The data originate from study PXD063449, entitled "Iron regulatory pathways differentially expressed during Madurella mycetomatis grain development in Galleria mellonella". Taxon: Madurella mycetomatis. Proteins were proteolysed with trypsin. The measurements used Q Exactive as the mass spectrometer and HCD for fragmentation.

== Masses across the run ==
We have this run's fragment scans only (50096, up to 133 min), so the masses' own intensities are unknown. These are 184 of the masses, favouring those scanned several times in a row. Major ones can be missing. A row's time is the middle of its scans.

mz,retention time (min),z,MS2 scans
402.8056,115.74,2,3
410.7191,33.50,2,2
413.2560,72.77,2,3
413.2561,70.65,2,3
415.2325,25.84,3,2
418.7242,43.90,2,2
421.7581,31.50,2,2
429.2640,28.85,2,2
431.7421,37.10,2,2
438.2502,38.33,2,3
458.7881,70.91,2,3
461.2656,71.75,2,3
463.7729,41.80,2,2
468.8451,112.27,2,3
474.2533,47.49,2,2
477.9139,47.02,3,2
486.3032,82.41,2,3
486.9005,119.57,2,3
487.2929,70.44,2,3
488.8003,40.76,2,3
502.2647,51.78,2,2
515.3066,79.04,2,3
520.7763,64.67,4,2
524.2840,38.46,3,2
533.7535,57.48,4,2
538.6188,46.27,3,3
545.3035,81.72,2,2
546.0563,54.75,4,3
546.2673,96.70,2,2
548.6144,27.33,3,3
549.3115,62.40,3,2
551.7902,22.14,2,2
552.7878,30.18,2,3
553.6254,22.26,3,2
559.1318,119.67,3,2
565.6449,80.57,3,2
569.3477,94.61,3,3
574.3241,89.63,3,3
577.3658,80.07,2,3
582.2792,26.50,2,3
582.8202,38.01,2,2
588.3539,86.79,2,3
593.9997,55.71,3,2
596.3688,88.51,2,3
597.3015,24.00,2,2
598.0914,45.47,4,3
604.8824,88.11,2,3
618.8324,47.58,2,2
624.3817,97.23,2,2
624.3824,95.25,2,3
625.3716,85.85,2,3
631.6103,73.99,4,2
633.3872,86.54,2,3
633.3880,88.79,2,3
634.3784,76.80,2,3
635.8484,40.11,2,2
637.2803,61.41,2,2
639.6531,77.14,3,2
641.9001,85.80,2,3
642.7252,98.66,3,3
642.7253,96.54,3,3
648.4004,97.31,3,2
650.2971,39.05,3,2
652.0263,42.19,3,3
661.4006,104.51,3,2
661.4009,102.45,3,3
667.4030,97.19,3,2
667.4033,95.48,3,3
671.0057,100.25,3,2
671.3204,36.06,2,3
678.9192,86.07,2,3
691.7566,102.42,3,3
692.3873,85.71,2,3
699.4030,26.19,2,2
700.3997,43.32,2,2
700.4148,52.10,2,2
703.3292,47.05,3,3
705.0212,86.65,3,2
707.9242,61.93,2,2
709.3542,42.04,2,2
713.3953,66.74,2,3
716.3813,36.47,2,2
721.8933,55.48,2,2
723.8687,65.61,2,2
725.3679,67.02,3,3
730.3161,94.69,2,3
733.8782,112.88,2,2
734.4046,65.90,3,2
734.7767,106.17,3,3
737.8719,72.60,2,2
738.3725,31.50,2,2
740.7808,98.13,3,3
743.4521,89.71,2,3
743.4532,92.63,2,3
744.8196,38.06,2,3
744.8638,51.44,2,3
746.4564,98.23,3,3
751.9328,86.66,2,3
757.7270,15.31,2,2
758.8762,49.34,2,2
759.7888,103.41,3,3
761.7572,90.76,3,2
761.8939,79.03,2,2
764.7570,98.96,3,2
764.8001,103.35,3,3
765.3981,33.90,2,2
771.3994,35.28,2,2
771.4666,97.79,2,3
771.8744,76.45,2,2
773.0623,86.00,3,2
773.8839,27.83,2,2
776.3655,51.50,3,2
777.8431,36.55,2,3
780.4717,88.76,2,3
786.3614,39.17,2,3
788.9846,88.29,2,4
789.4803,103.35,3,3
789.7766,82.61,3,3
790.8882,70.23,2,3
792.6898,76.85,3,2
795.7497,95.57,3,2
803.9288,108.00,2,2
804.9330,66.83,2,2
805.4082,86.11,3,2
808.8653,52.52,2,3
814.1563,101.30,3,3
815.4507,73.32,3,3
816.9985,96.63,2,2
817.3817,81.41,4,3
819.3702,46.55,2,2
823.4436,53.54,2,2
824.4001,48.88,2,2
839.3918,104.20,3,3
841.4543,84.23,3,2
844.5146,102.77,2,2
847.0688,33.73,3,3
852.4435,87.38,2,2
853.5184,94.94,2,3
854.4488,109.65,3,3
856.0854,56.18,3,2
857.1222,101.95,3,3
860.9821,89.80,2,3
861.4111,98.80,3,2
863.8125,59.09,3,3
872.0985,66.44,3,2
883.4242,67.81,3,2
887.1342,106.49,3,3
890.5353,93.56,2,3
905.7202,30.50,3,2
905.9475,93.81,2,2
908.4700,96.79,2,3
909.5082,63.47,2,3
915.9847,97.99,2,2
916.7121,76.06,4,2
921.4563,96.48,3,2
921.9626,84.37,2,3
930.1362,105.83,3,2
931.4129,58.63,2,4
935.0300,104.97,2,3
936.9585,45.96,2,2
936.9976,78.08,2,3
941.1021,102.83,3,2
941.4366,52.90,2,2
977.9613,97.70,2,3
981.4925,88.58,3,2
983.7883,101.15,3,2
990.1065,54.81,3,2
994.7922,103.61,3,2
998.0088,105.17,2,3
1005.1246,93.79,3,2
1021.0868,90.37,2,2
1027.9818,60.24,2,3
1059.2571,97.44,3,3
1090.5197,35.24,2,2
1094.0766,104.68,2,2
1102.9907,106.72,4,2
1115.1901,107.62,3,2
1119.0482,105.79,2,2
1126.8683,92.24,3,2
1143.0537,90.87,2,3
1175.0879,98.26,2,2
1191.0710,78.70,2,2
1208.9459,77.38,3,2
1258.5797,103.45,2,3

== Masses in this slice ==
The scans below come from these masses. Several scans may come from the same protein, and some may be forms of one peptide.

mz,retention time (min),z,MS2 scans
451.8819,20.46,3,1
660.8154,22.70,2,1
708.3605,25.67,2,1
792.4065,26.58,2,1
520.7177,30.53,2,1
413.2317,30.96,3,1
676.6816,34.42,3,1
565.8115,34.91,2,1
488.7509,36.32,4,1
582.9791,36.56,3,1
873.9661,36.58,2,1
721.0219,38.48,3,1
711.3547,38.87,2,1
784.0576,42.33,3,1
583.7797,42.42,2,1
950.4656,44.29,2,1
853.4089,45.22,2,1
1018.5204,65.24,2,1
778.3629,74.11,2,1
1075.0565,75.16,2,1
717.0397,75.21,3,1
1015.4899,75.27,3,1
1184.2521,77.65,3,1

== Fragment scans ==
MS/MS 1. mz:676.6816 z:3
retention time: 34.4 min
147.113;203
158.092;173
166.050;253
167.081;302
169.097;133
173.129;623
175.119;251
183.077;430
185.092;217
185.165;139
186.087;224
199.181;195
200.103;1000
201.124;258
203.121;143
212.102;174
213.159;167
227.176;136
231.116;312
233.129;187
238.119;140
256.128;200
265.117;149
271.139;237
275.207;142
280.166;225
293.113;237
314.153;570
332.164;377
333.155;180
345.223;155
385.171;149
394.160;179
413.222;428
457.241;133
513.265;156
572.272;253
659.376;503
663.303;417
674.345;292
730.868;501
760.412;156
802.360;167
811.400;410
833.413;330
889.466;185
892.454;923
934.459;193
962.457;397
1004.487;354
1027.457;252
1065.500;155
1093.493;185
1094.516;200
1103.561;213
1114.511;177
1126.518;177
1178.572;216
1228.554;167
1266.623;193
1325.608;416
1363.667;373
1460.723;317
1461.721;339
Sequence: AQAPSLPPYVDETPTGEKK
Reliability: secure
Other candidates: n/a
Fragment annotation:
147.113	y1
183.077	b2-NH3
200.103	b2
238.119	APS-H2O internal
256.128	APS internal
271.139	b3
275.207	y2
385.171	PTGE internal
457.241	PPYV internal
513.265	PTGEK internal
572.272	PPYVD internal
659.376	y6
730.868	y13^2
760.412	y7
889.466	y8
1004.487	y9
1103.561	y10
1266.623	y11
1363.667	y12
1460.723	y13
1461.721	y13+i

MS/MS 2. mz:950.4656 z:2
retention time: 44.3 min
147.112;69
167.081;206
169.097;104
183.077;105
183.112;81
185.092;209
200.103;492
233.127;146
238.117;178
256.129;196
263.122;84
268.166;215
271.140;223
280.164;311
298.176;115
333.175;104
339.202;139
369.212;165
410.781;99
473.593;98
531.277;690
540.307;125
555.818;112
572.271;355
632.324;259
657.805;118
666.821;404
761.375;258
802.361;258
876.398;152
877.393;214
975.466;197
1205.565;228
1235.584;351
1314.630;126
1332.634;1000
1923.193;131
Against scan 1, this peptide measures about 128.11 Da lighter. Recurring here: scan 1's b2, b3 and y1. Shifted by that mass: scan 1's y6 to 531.277 (y5 here), y8 to 761.375 (y7 here), y9 to 876.398 (y8 here), y10 to 975.466 (y9 here), y12 to 1235.584 (y11 here).
Sequence: AQAPSLPPYVDETPTGEK
Reliability: secure
Other candidates: n/a
Fragment annotation:
147.112	y1
167.081	PS-H2O internal
169.097	AP internal
183.077	b2-NH3
185.092	PS internal
200.103	b2
238.117	APS-H2O internal
256.129	APS internal
271.140	b3
280.164	PSL-H2O internal
298.176	PSL internal
333.175	y3
369.212	APSL internal
531.277	y5
572.271	PPYVD internal
632.324	y6
657.805	y12-H2O^2
666.821	y12^2
761.375	y7
876.398	y8
975.466	y9
1235.584	y11
1314.630	y12-H2O
1332.634	y12

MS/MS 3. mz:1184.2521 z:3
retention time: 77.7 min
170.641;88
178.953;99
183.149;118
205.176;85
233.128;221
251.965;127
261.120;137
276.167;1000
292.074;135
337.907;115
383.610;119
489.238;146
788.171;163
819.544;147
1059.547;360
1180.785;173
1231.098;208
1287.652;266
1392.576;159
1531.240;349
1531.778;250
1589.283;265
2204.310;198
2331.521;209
Sequence: YPIDGTDLTIEVATTRPETMLGDSGIAVSPGDTR as its M+2 isotope
Reliability: uncertain
Other candidates: n/a
Fragment annotation:
233.128	a2
261.120	b2
276.167	y2
489.238	b4
1059.547	y11

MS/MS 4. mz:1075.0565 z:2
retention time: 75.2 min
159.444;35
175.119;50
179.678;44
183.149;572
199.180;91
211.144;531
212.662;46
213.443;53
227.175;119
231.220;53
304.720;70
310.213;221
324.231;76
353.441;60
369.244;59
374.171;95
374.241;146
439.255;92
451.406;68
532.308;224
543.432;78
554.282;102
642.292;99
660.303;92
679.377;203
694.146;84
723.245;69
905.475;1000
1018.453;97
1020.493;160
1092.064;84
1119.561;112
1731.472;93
Sequence: LLPIVEDSYVDPEFGTGAVK
Reliability: probable
Other candidates: n/a
Fragment annotation:
183.149	LP-CO internal
199.180	a2
211.144	LP internal
227.175	b2
310.213	PIV internal
324.231	b3
374.171	PEF internal
374.241	y4
439.255	PIVE internal
532.308	y6
554.282	PIVED internal
679.377	y7
905.475	y9
1020.493	y10
1119.561	y11

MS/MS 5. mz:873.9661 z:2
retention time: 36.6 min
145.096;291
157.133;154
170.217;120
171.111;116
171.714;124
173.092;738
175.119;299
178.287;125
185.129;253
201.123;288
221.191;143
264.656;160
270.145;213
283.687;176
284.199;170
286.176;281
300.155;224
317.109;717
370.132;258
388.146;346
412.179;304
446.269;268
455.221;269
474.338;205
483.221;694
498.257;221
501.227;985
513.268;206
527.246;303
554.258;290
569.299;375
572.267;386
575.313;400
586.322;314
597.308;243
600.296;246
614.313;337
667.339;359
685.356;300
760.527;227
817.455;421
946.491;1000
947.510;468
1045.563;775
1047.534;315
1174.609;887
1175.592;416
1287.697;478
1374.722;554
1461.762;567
Sequence: TALSSLEVENKEITGR
Reliability: secure
Other candidates: n/a
Fragment annotation:
145.096	a2
173.092	b2
175.119	y1
286.176	b3
446.269	y4
501.227	ENKE internal
575.313	y5
817.455	y7
946.491	y8
1045.563	y9
1174.609	y10
1287.697	y11
1374.722	y12
1461.762	y13

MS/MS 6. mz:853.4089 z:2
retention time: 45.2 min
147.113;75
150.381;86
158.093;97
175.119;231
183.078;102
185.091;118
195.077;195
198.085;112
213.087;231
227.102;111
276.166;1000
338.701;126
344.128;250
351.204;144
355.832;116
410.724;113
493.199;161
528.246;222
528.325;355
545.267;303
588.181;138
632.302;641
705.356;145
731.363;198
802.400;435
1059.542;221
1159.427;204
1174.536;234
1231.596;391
Sequence: ETMLGDSGIAVSPGDTR
Reliability: secure
Other candidates: n/a
Fragment annotation:
158.093	y1-NH3
175.119	y1
185.091	SP internal
213.087	b2-H2O
276.166	y2
344.128	b3-H2O
528.246	y5-NH3
545.267	y5
632.302	y6
731.363	y7
802.400	y8
1059.542	y11
1231.596	y13

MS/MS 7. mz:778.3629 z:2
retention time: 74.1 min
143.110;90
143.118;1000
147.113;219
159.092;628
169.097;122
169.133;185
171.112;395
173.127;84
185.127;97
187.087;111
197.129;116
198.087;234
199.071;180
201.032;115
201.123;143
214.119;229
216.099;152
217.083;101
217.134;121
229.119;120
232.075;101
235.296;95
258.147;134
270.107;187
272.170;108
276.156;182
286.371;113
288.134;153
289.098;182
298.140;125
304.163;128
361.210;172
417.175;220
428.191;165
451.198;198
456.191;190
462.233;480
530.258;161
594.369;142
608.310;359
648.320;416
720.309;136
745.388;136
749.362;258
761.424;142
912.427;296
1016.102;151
Sequence: AVESAWYTWWEK
Reliability: secure
Other candidates: n/a
Fragment annotation:
143.118	a2
147.113	y1
159.092	Imm-W
171.112	b2
199.071	ES-H2O internal
201.123	VE-CO internal
217.083	ES internal
229.119	VE internal
258.147	y2-H2O
276.156	y2
288.134	TW internal
451.198	WYT internal
462.233	y3
648.320	y4
749.362	y5
912.427	y6

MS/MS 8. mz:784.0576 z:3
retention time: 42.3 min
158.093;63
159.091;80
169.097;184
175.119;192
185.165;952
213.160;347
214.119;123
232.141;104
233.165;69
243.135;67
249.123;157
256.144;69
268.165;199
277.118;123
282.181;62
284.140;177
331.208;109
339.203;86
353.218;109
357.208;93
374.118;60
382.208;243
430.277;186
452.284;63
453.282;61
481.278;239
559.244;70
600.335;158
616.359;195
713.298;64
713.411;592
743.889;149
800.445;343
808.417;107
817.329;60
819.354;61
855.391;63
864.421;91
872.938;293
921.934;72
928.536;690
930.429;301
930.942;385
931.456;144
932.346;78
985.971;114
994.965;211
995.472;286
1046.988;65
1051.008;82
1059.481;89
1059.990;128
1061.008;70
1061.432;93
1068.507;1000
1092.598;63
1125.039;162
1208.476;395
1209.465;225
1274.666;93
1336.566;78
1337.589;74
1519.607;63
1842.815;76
Sequence: VIFEDEEGRETDKSPWVVGR as its M+2 isotope
Reliability: secure
Other candidates: n/a
Fragment annotation:
158.093	y1-NH3
159.091	Imm-W
175.119	y1
185.165	a2
213.160	b2
232.141	y2
249.123	FE-CO internal
256.144	PW-CO internal
277.118	FE internal
284.140	PW internal
331.208	y3
357.208	y6^2
374.118	EDE internal
430.277	y4
616.359	y5
713.411	y6
743.889	y13^2
800.445	y7
808.417	y14^2
864.421	y15-NH3^2
872.938	y15^2
921.934	y16-NH3^2
928.536	y8
985.971	y17-H2O^2
994.965	y17^2
995.472	y17^2+i
1059.481	y18-H2O^2
1059.990	y18-NH3^2
1068.507	y18^2
1125.039	y19^2

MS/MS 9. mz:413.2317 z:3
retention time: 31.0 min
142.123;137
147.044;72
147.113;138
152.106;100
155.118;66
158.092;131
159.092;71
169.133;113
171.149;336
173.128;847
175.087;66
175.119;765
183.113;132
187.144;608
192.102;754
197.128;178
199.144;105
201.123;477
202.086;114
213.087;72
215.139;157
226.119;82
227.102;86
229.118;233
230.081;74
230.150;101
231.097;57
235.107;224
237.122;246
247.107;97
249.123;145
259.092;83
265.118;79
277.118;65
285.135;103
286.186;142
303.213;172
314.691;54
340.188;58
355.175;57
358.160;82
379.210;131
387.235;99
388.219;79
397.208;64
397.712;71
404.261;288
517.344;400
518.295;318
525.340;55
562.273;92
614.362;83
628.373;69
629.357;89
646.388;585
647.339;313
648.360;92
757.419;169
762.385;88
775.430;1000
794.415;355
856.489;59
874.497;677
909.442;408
Sequence: YTVVEELTKR
Reliability: secure
Other candidates: n/a
Fragment annotation:
158.092	y1-NH3
171.149	VV-CO internal
173.128	TV-CO internal
175.119	y1
183.113	TV-H2O internal
187.144	LT-CO internal
197.128	LT-H2O internal
199.144	VV internal
201.123	TV internal
215.139	LT internal
229.118	VE internal
230.150	TK internal
231.097	EE-CO internal
237.122	a2
247.107	b2-H2O
259.092	EE internal
265.118	b2
286.186	y2-NH3
303.213	y2
314.691	y5-H2O^2
358.160	VEE internal
379.210	y6-H2O^2
387.235	y3-NH3
388.219	y6^2
404.261	y3
517.344	y4
628.373	y5-H2O
629.357	y5-NH3
646.388	y5
757.419	y6-H2O
775.430	y6
856.489	y7-H2O
874.497	y7

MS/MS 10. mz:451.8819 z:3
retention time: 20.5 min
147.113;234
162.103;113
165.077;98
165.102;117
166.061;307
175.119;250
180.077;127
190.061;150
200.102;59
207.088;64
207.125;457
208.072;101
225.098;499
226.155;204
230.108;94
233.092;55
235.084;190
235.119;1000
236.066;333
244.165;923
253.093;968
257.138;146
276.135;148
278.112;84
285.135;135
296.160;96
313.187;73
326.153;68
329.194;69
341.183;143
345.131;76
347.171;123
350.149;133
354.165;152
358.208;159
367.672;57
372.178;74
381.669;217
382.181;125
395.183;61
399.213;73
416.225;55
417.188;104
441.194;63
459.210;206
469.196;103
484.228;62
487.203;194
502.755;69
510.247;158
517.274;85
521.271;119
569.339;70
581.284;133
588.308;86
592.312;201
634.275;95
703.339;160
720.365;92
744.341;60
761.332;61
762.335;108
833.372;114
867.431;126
Sequence: DHPHFQAYNPK
Reliability: secure
Other candidates: n/a
Fragment annotation:
147.113	y1
200.102	QA internal
207.125	HP-CO internal
225.098	a2
226.155	y2-H2O
235.084	b2-H2O
235.119	HP internal
244.165	y2
253.093	b2
257.138	HF-CO internal
276.135	FQ internal
278.112	YN internal
285.135	HF internal
341.183	y3-NH3
347.171	FQA internal
350.149	b3
358.208	y3
372.178	HPH internal
381.669	b6^2
417.188	b7^2
459.210	a4
469.196	b4-H2O
484.228	HFQA internal
487.203	b4
502.755	y8^2
510.247	PHFQ internal
521.271	y4
581.284	PHFQA internal
592.312	y5
634.275	b5
703.339	y6-NH3
720.365	y6
744.341	PHFQAY internal
762.335	b6
833.372	b7
867.431	y7

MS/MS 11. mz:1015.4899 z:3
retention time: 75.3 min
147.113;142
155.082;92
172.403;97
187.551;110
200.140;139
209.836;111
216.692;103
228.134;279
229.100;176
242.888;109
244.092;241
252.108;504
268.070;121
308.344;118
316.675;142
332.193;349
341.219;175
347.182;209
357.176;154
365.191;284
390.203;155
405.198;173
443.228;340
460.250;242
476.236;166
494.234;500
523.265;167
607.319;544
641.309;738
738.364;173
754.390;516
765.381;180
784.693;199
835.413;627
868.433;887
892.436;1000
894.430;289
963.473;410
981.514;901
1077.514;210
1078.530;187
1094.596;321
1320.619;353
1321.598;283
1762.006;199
Sequence: HNLEFINILNEDGTLNENAGPMFQGQK as its M+1 isotope
Reliability: probable
Other candidates: n/a
Fragment annotation:
147.113	y1
155.082	GP internal
200.140	NL-CO internal
228.134	NL internal
229.100	PM internal
244.092	NE internal
252.108	b2
332.193	y3
341.219	INI internal
347.182	b3-H2O
357.176	NLE internal
365.191	b3
390.203	LEF internal
443.228	y4-NH3
460.250	y4
494.234	b4
607.319	y5
641.309	b5
738.364	y6
754.390	b6
835.413	y7
868.433	b7
892.436	y8
963.473	y9
981.514	b8
1077.514	y10
1094.596	b9
1320.619	y12

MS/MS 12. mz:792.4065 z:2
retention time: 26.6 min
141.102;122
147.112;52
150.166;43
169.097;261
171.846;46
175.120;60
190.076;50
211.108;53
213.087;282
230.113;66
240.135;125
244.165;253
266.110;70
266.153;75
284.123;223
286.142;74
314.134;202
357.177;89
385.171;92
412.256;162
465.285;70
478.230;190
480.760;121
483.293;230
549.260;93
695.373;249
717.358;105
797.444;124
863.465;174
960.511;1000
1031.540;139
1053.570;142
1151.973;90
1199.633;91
Sequence: APDTPAAPPAPDAPAPK
Reliability: secure
Other candidates: n/a
Fragment annotation:
141.102	a2
147.112	y1
169.097	b2
213.087	PD internal
240.135	PAA internal
244.165	y2
266.110	b3-H2O
284.123	b3
314.134	PDT internal
357.177	a4
385.171	b4
412.256	y4
478.230	PPAPD internal
480.760	y10^2
483.293	y5
695.373	y7
863.465	y9
960.511	y10
1031.540	y11
1199.633	y13

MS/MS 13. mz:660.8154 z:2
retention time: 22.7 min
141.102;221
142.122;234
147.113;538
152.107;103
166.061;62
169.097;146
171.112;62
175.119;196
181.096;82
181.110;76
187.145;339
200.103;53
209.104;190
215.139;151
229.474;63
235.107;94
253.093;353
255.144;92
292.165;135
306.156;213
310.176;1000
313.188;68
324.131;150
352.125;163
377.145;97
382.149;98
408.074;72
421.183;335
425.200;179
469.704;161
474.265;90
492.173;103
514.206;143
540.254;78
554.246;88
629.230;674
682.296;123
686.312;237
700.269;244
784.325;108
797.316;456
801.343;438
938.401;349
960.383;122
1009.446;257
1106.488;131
Sequence: LTPAHDFNDYK
Reliability: secure
Other candidates: n/a
Fragment annotation:
141.102	PA-CO internal
147.113	y1
169.097	PA internal
181.110	AH-CO internal
187.145	a2
209.104	AH internal
215.139	b2
253.093	HD internal
292.165	y2-H2O
306.156	PAH internal
310.176	y2
324.131	AHD internal
377.145	DFN internal
421.183	PAHD internal
425.200	y3
469.704	y7^2
492.173	DFND internal
514.206	HDFN internal
682.296	PAHDFN internal
686.312	y5
801.343	y6
938.401	y7
1009.446	y8
1106.488	y9

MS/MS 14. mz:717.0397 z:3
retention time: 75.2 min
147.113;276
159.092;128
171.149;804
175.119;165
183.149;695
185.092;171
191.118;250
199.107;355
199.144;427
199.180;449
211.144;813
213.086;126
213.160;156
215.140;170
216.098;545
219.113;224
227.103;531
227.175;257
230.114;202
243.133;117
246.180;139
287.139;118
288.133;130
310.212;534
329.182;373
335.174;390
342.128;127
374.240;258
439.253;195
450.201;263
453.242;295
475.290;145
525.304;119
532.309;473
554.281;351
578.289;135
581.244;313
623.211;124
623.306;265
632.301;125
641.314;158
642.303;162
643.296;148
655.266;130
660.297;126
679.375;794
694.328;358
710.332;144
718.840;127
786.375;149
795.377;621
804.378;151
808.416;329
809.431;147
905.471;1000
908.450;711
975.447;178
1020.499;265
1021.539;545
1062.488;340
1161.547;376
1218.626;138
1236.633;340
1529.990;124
Same neutral mass as scan 4, in a different charge state and at about the same time. The peaks in common include that scan's b2, y4, y6, y7, y9 and y10.
Sequence: LLPIVEDSYVDPEFGTGAVK
Reliability: secure
Other candidates: n/a
Fragment annotation:
147.113	y1
199.180	a2
216.098	GTG internal
227.175	b2
230.114	TGA internal
246.180	y2
310.212	PIV internal
329.182	TGAV internal
342.128	DPE internal
374.240	y4
439.253	PIVE internal
453.242	y9^2
475.290	y5
532.309	y6
554.281	PIVED internal
641.314	PIVEDS internal
679.375	y7
808.416	y8
905.471	y9
1020.499	y10

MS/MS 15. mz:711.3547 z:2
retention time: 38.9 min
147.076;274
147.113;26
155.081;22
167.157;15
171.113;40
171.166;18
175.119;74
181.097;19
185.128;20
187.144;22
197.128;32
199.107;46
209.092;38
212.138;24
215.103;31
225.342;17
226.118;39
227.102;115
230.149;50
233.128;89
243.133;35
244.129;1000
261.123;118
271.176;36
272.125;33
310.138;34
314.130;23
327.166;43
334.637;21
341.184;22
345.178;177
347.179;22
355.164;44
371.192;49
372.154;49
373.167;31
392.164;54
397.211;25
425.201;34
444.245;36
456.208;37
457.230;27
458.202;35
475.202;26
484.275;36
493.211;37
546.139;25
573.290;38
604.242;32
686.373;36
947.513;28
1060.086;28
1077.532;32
Sequence: TKDVIEPYMTPQ
Reliability: secure
Other candidates: n/a
Fragment annotation:
147.076	y1
171.113	TP-CO internal
181.097	TP-H2O internal
199.107	TP internal
212.138	b2-H2O
215.103	DV internal
226.118	y2-H2O
227.102	y2-NH3
230.149	b2
233.128	PY-CO internal
243.133	IE internal
244.129	y2
261.123	PY internal
327.166	b3-H2O
345.178	b3
392.164	PYM internal
444.245	b4
457.230	DVIE internal
458.202	y4-H2O
493.211	PYMT internal
686.373	b6
1077.532	b9

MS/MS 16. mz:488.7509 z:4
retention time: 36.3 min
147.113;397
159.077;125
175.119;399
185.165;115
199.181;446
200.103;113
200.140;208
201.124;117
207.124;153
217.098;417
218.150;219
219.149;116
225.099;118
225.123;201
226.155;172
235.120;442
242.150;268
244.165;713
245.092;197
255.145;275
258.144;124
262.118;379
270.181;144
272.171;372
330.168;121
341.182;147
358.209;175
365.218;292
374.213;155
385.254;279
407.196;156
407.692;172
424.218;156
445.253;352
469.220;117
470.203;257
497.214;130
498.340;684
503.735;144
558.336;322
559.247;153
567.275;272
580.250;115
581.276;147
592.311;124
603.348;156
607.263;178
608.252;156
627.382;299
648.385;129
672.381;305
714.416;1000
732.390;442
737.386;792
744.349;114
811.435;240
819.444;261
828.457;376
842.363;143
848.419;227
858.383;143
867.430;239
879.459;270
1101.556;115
Compared with scan 10, this peptide measures about 598.35 Da heavier. The peaks in common include scan 10's y1, y2, y3, y5 and y7.
Sequence: IIQPFDHPHFQAYNPK
Reliability: probable
Other candidates: n/a
Fragment annotation:
147.113	y1
199.181	a2
226.155	y2-H2O
244.165	y2
341.182	y3-NH3
358.209	y3
592.311	y5
867.430	y7
1101.556	y9

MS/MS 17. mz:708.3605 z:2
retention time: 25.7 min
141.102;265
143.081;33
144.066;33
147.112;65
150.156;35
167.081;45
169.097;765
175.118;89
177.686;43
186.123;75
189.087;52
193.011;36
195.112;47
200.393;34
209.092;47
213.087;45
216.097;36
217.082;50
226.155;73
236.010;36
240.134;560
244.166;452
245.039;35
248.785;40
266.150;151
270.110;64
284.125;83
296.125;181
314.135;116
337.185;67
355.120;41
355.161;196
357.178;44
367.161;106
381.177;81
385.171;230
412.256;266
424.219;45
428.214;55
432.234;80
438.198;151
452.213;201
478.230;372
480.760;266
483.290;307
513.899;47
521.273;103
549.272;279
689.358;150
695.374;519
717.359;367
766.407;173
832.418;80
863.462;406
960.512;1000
Against scan 12, the neutral mass is about 168.09 Da lighter. The peaks in common include scan 12's y1, y2, y4, y5, y7, y9, y10 and y10^2. Shifted by that mass: that scan's b4 to 217.082 (b2 here).
Sequence: DTPAAPPAPDAPAPK
Reliability: secure
Other candidates: n/a
Fragment annotation:
141.102	PA-CO internal
143.081	AA internal
147.112	y1
169.097	PA internal
189.087	a2
195.112	PP internal
213.087	PD internal
217.082	b2
226.155	y2-H2O
240.134	PAA internal
244.166	y2
266.150	APP internal
284.125	APD internal
296.125	b3-H2O
314.135	b3
337.185	PAAP internal
355.161	APDA internal
357.178	a4
367.161	b4-H2O
381.177	PAPD internal
385.171	b4
412.256	y4
432.234	y9^2
438.198	b5-H2O
452.213	PAPDA internal
478.230	PPAPD internal
480.760	y10^2
483.290	y5
695.374	y7
766.407	y8
863.462	y9
960.512	y10

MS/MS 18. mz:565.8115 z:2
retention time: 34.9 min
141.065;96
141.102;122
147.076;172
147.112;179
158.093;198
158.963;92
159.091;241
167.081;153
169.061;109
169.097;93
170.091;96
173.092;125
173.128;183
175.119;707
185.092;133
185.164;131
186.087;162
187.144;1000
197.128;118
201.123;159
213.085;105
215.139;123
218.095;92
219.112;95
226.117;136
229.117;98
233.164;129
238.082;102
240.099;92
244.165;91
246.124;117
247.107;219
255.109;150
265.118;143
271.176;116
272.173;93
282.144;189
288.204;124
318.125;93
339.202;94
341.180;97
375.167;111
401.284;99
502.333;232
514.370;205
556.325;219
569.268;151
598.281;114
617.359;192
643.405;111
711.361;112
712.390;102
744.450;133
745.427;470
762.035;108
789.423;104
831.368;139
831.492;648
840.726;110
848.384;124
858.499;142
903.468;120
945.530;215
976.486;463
Sequence: ANSLQDTLIR
Reliability: secure
Other candidates: n/a
Fragment annotation:
158.093	a2
169.061	b2-NH3
175.119	y1
186.087	b2
255.109	b3-H2O
271.176	y2-NH3
288.204	y2
401.284	y3
502.333	y4
617.359	y5
745.427	y6
858.499	y7
945.530	y8

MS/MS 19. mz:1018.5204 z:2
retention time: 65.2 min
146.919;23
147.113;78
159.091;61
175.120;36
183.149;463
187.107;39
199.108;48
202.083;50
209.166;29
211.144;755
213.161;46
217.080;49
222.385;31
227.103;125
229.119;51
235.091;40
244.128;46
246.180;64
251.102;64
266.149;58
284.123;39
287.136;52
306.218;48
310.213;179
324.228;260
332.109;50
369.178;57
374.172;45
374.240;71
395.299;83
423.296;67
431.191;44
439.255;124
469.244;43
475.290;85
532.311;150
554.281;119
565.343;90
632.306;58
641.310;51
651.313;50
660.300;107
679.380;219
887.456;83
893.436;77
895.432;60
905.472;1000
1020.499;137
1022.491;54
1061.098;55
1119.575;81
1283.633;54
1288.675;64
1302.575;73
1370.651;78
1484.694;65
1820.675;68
Against scan 14, the neutral mass is about 113.07 Da lighter. The peaks in common include that scan's y1, y2, y4, y5, y6, y7, y9 and y10.
Sequence: LPIVEDSYVDPEFGTGAVK
Reliability: probable
Other candidates: n/a
Fragment annotation:
147.113	y1
183.149	a2
199.108	PE-CO internal
211.144	b2
213.161	IV internal
227.103	PE internal
229.119	VE internal
246.180	y2
251.102	SY internal
287.136	GTGA internal
306.218	b3-H2O
310.213	PIV internal
324.228	b3
332.109	EDS internal
374.172	PEF internal
374.240	y4
395.299	a4
423.296	b4
431.191	PEFG internal
439.255	PIVE internal
475.290	y5
532.311	y6
554.281	PIVED internal
641.310	PIVEDS internal
679.380	y7
887.456	y9-H2O
905.472	y9
1020.499	y10
1119.575	y11
1484.694	y14

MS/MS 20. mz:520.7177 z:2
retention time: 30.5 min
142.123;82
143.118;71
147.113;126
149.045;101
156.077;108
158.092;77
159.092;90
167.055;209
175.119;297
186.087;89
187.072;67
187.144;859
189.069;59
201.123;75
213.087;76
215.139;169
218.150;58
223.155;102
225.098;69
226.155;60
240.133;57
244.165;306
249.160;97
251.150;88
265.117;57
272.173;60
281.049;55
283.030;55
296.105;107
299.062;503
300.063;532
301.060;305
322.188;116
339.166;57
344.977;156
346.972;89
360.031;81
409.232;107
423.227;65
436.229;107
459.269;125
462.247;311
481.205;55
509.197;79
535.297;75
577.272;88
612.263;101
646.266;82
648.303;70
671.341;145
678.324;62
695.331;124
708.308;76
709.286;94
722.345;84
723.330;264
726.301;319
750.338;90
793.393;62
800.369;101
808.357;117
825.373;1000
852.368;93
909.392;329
Sequence: MGGSMDWTR
Reliability: probable
Other candidates: n/a
Fragment annotation:
158.092	y1-NH3
159.092	Imm-W
175.119	y1
189.069	b2
462.247	y3
577.272	y4
708.308	y5
852.368	y7
909.392	y8

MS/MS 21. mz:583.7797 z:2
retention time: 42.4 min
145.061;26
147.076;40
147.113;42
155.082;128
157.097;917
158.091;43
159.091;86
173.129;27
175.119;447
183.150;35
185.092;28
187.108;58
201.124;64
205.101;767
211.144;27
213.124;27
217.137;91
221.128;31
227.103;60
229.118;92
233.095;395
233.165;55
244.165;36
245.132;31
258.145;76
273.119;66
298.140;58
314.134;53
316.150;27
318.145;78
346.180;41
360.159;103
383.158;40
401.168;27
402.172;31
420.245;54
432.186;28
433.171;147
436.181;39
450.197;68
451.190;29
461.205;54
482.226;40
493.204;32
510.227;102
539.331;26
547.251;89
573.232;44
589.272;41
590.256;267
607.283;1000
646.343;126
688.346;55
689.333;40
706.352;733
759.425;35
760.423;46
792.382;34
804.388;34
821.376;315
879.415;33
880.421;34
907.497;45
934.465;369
Sequence: TMLDVPGYDR
Reliability: secure
Other candidates: n/a
Fragment annotation:
155.082	PG internal
158.091	y1-NH3
175.119	y1
201.124	LD-CO internal
205.101	a2
217.137	ML-CO internal
229.118	LD internal
233.095	b2
245.132	ML internal
273.119	y2-NH3
318.145	PGY internal
346.180	b3
360.159	MLD internal
433.171	PGYD internal
436.181	y3-NH3
461.205	b4
493.204	y4-NH3
510.227	y4
589.272	y5-H2O
590.256	y5-NH3
607.283	y5
688.346	y6-H2O
706.352	y6
821.376	y7
934.465	y8

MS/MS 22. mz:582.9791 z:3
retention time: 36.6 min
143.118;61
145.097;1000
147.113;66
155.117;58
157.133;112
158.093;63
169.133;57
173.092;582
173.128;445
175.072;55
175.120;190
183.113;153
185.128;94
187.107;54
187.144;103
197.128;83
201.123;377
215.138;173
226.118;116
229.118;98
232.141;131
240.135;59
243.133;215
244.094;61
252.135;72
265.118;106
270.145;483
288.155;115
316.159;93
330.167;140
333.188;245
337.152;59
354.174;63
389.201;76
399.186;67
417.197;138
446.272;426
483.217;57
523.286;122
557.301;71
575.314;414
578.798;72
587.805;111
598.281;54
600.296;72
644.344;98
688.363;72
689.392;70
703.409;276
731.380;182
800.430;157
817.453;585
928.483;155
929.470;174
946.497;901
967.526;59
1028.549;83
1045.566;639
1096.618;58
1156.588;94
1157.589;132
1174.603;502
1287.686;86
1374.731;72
Same neutral mass as scan 5, at another charge and at about the same time. The peaks in common include that scan's y4, y5, y7, y8, y9, y10, y11 and y12.
Sequence: TALSSLEVENKEITGR
Reliability: secure
Other candidates: n/a
Fragment annotation:
145.097	a2
157.133	AL-CO internal
158.093	y1-NH3
173.092	b2
173.128	LS-CO internal
175.072	SS internal
175.120	y1
183.113	LS-H2O internal
185.128	AL internal
187.144	IT-CO internal
197.128	IT-H2O internal
201.123	LS internal
215.138	IT internal
229.118	EV internal
232.141	y2
243.133	LE internal
244.094	EN internal
270.145	LSS-H2O internal
288.155	LSS internal
316.159	y3-NH3
330.167	SLE internal
333.188	y3
417.197	SSLE internal
446.272	y4
523.286	y9^2
557.301	y5-H2O
575.314	y5
578.798	y10-H2O^2
587.805	y10^2
644.344	y11^2
703.409	y6
731.380	y13^2
800.430	y7-NH3
817.453	y7
928.483	y8-H2O
929.470	y8-NH3
946.497	y8
1028.549	y9-NH3
1045.566	y9
1156.588	y10-H2O
1157.589	y10-NH3
1174.603	y10
1287.686	y11
1374.731	y12

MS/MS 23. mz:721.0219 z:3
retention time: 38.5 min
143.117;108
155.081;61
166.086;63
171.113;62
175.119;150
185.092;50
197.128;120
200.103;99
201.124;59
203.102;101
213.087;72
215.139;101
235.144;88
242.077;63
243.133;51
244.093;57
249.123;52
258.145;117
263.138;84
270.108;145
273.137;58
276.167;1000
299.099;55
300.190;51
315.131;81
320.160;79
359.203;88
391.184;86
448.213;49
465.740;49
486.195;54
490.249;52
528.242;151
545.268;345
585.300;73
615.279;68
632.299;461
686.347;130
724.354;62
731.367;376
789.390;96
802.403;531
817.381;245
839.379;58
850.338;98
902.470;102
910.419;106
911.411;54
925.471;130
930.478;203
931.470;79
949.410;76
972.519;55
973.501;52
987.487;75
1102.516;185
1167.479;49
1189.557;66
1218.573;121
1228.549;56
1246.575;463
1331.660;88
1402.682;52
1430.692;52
Against scan 6, the neutral mass is about 455.24 Da heavier. Shared peaks include scan 6's y1, y2, y5, y6, y7 and y8.
Sequence: TTRPETMLGDSGIAVSPGDTR
Reliability: secure
Other candidates: n/a
Fragment annotation:
143.117	LG-CO internal
155.081	PG internal
171.113	LG internal
175.119	y1
185.092	b2-H2O
203.102	b2
258.145	SGI internal
270.108	PGD internal
273.137	y5^2
276.167	y2
359.203	b3
448.213	y4
465.740	b8^2
528.242	y5-NH3
545.268	y5
585.300	b5
615.279	y6-NH3
632.299	y6
686.347	b6
731.367	y7
789.390	a7
802.403	y8
817.381	b7
902.470	a8
930.478	b8
972.519	y10
987.487	b9
1102.516	b10
1189.557	b11
1218.573	a12
1228.549	b12-H2O
1246.575	b12
1430.692	b14

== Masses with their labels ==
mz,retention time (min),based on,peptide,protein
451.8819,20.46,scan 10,DHPHFQAYNPK,"Valine--tRNA ligase, mitochondrial (A0A175WFP5)"
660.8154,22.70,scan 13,LTPAHDFNDYK,"Valine--tRNA ligase, mitochondrial (A0A175WFP5)"
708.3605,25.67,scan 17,DTPAAPPAPDAPAPK,"Valine--tRNA ligase, mitochondrial (A0A175WFP5)"
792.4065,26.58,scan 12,APDTPAAPPAPDAPAPK,"Valine--tRNA ligase, mitochondrial (A0A175WFP5)"
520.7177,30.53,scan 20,MGGSMDWTR,"Valine--tRNA ligase, mitochondrial (A0A175WFP5)"
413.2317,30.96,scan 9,YTVVEELTKR,"Valine--tRNA ligase, mitochondrial (A0A175WFP5)"
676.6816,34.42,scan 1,AQAPSLPPYVDETPTGEKK,"Valine--tRNA ligase, mitochondrial (A0A175WFP5)"
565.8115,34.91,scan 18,ANSLQDTLIR,"Valine--tRNA ligase, mitochondrial (A0A175WFP5)"
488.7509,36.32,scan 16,IIQPFDHPHFQAYNPK,"Valine--tRNA ligase, mitochondrial (A0A175WFP5)"
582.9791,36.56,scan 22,TALSSLEVENKEITGR,"Valine--tRNA ligase, mitochondrial (A0A175WFP5)"
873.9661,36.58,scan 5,TALSSLEVENKEITGR,"Valine--tRNA ligase, mitochondrial (A0A175WFP5)"
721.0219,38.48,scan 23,TTRPETMLGDSGIAVSPGDTR,"Valine--tRNA ligase, mitochondrial (A0A175WFP5)"
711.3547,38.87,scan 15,TKDVIEPYMTPQ,"Valine--tRNA ligase, mitochondrial (A0A175WFP5)"
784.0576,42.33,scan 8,VIFEDEEGRETDKSPWVVGR as its M+2 isotope,"Valine--tRNA ligase, mitochondrial (A0A175WFP5)"
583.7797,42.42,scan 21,TMLDVPGYDR,"Valine--tRNA ligase, mitochondrial (A0A175WFP5)"
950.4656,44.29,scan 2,AQAPSLPPYVDETPTGEK,"Valine--tRNA ligase, mitochondrial (A0A175WFP5)"
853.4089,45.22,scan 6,ETMLGDSGIAVSPGDTR,"Valine--tRNA ligase, mitochondrial (A0A175WFP5)"
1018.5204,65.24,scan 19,LPIVEDSYVDPEFGTGAVK,"Valine--tRNA ligase, mitochondrial (A0A175WFP5)"
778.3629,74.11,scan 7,AVESAWYTWWEK,"Valine--tRNA ligase, mitochondrial (A0A175WFP5)"
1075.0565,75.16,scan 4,LLPIVEDSYVDPEFGTGAVK,"Valine--tRNA ligase, mitochondrial (A0A175WFP5)"
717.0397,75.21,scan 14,LLPIVEDSYVDPEFGTGAVK,"Valine--tRNA ligase, mitochondrial (A0A175WFP5)"
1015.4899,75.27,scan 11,HNLEFINILNEDGTLNENAGPMFQGQK as its M+1 isotope,"Valine--tRNA ligase, mitochondrial (A0A175WFP5)"
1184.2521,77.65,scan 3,YPIDGTDLTIEVATTRPETMLGDSGIAVSPGDTR as its M+2 isotope (uncertain),"Valine--tRNA ligase, mitochondrial (A0A175WFP5), if the peptide is right"

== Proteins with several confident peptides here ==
- Scans 1, 2, 4, 5, 6, 7, 8, 9, 10, 11, 12, 13, 14, 15, 16, 17, 18, 19, 20, 21, 22 and 23: 20 peptides of Valine--tRNA ligase, mitochondrial (MMYC01_200826, A0A175WFP5). These scans cover residues 2-18, 59-105, 142-151, 219-227, 268-293, 318-338, 355-385, 390-416, 422-431, 450-461 and 520-539 of its 1054 residues. Scan 3 may belong here too.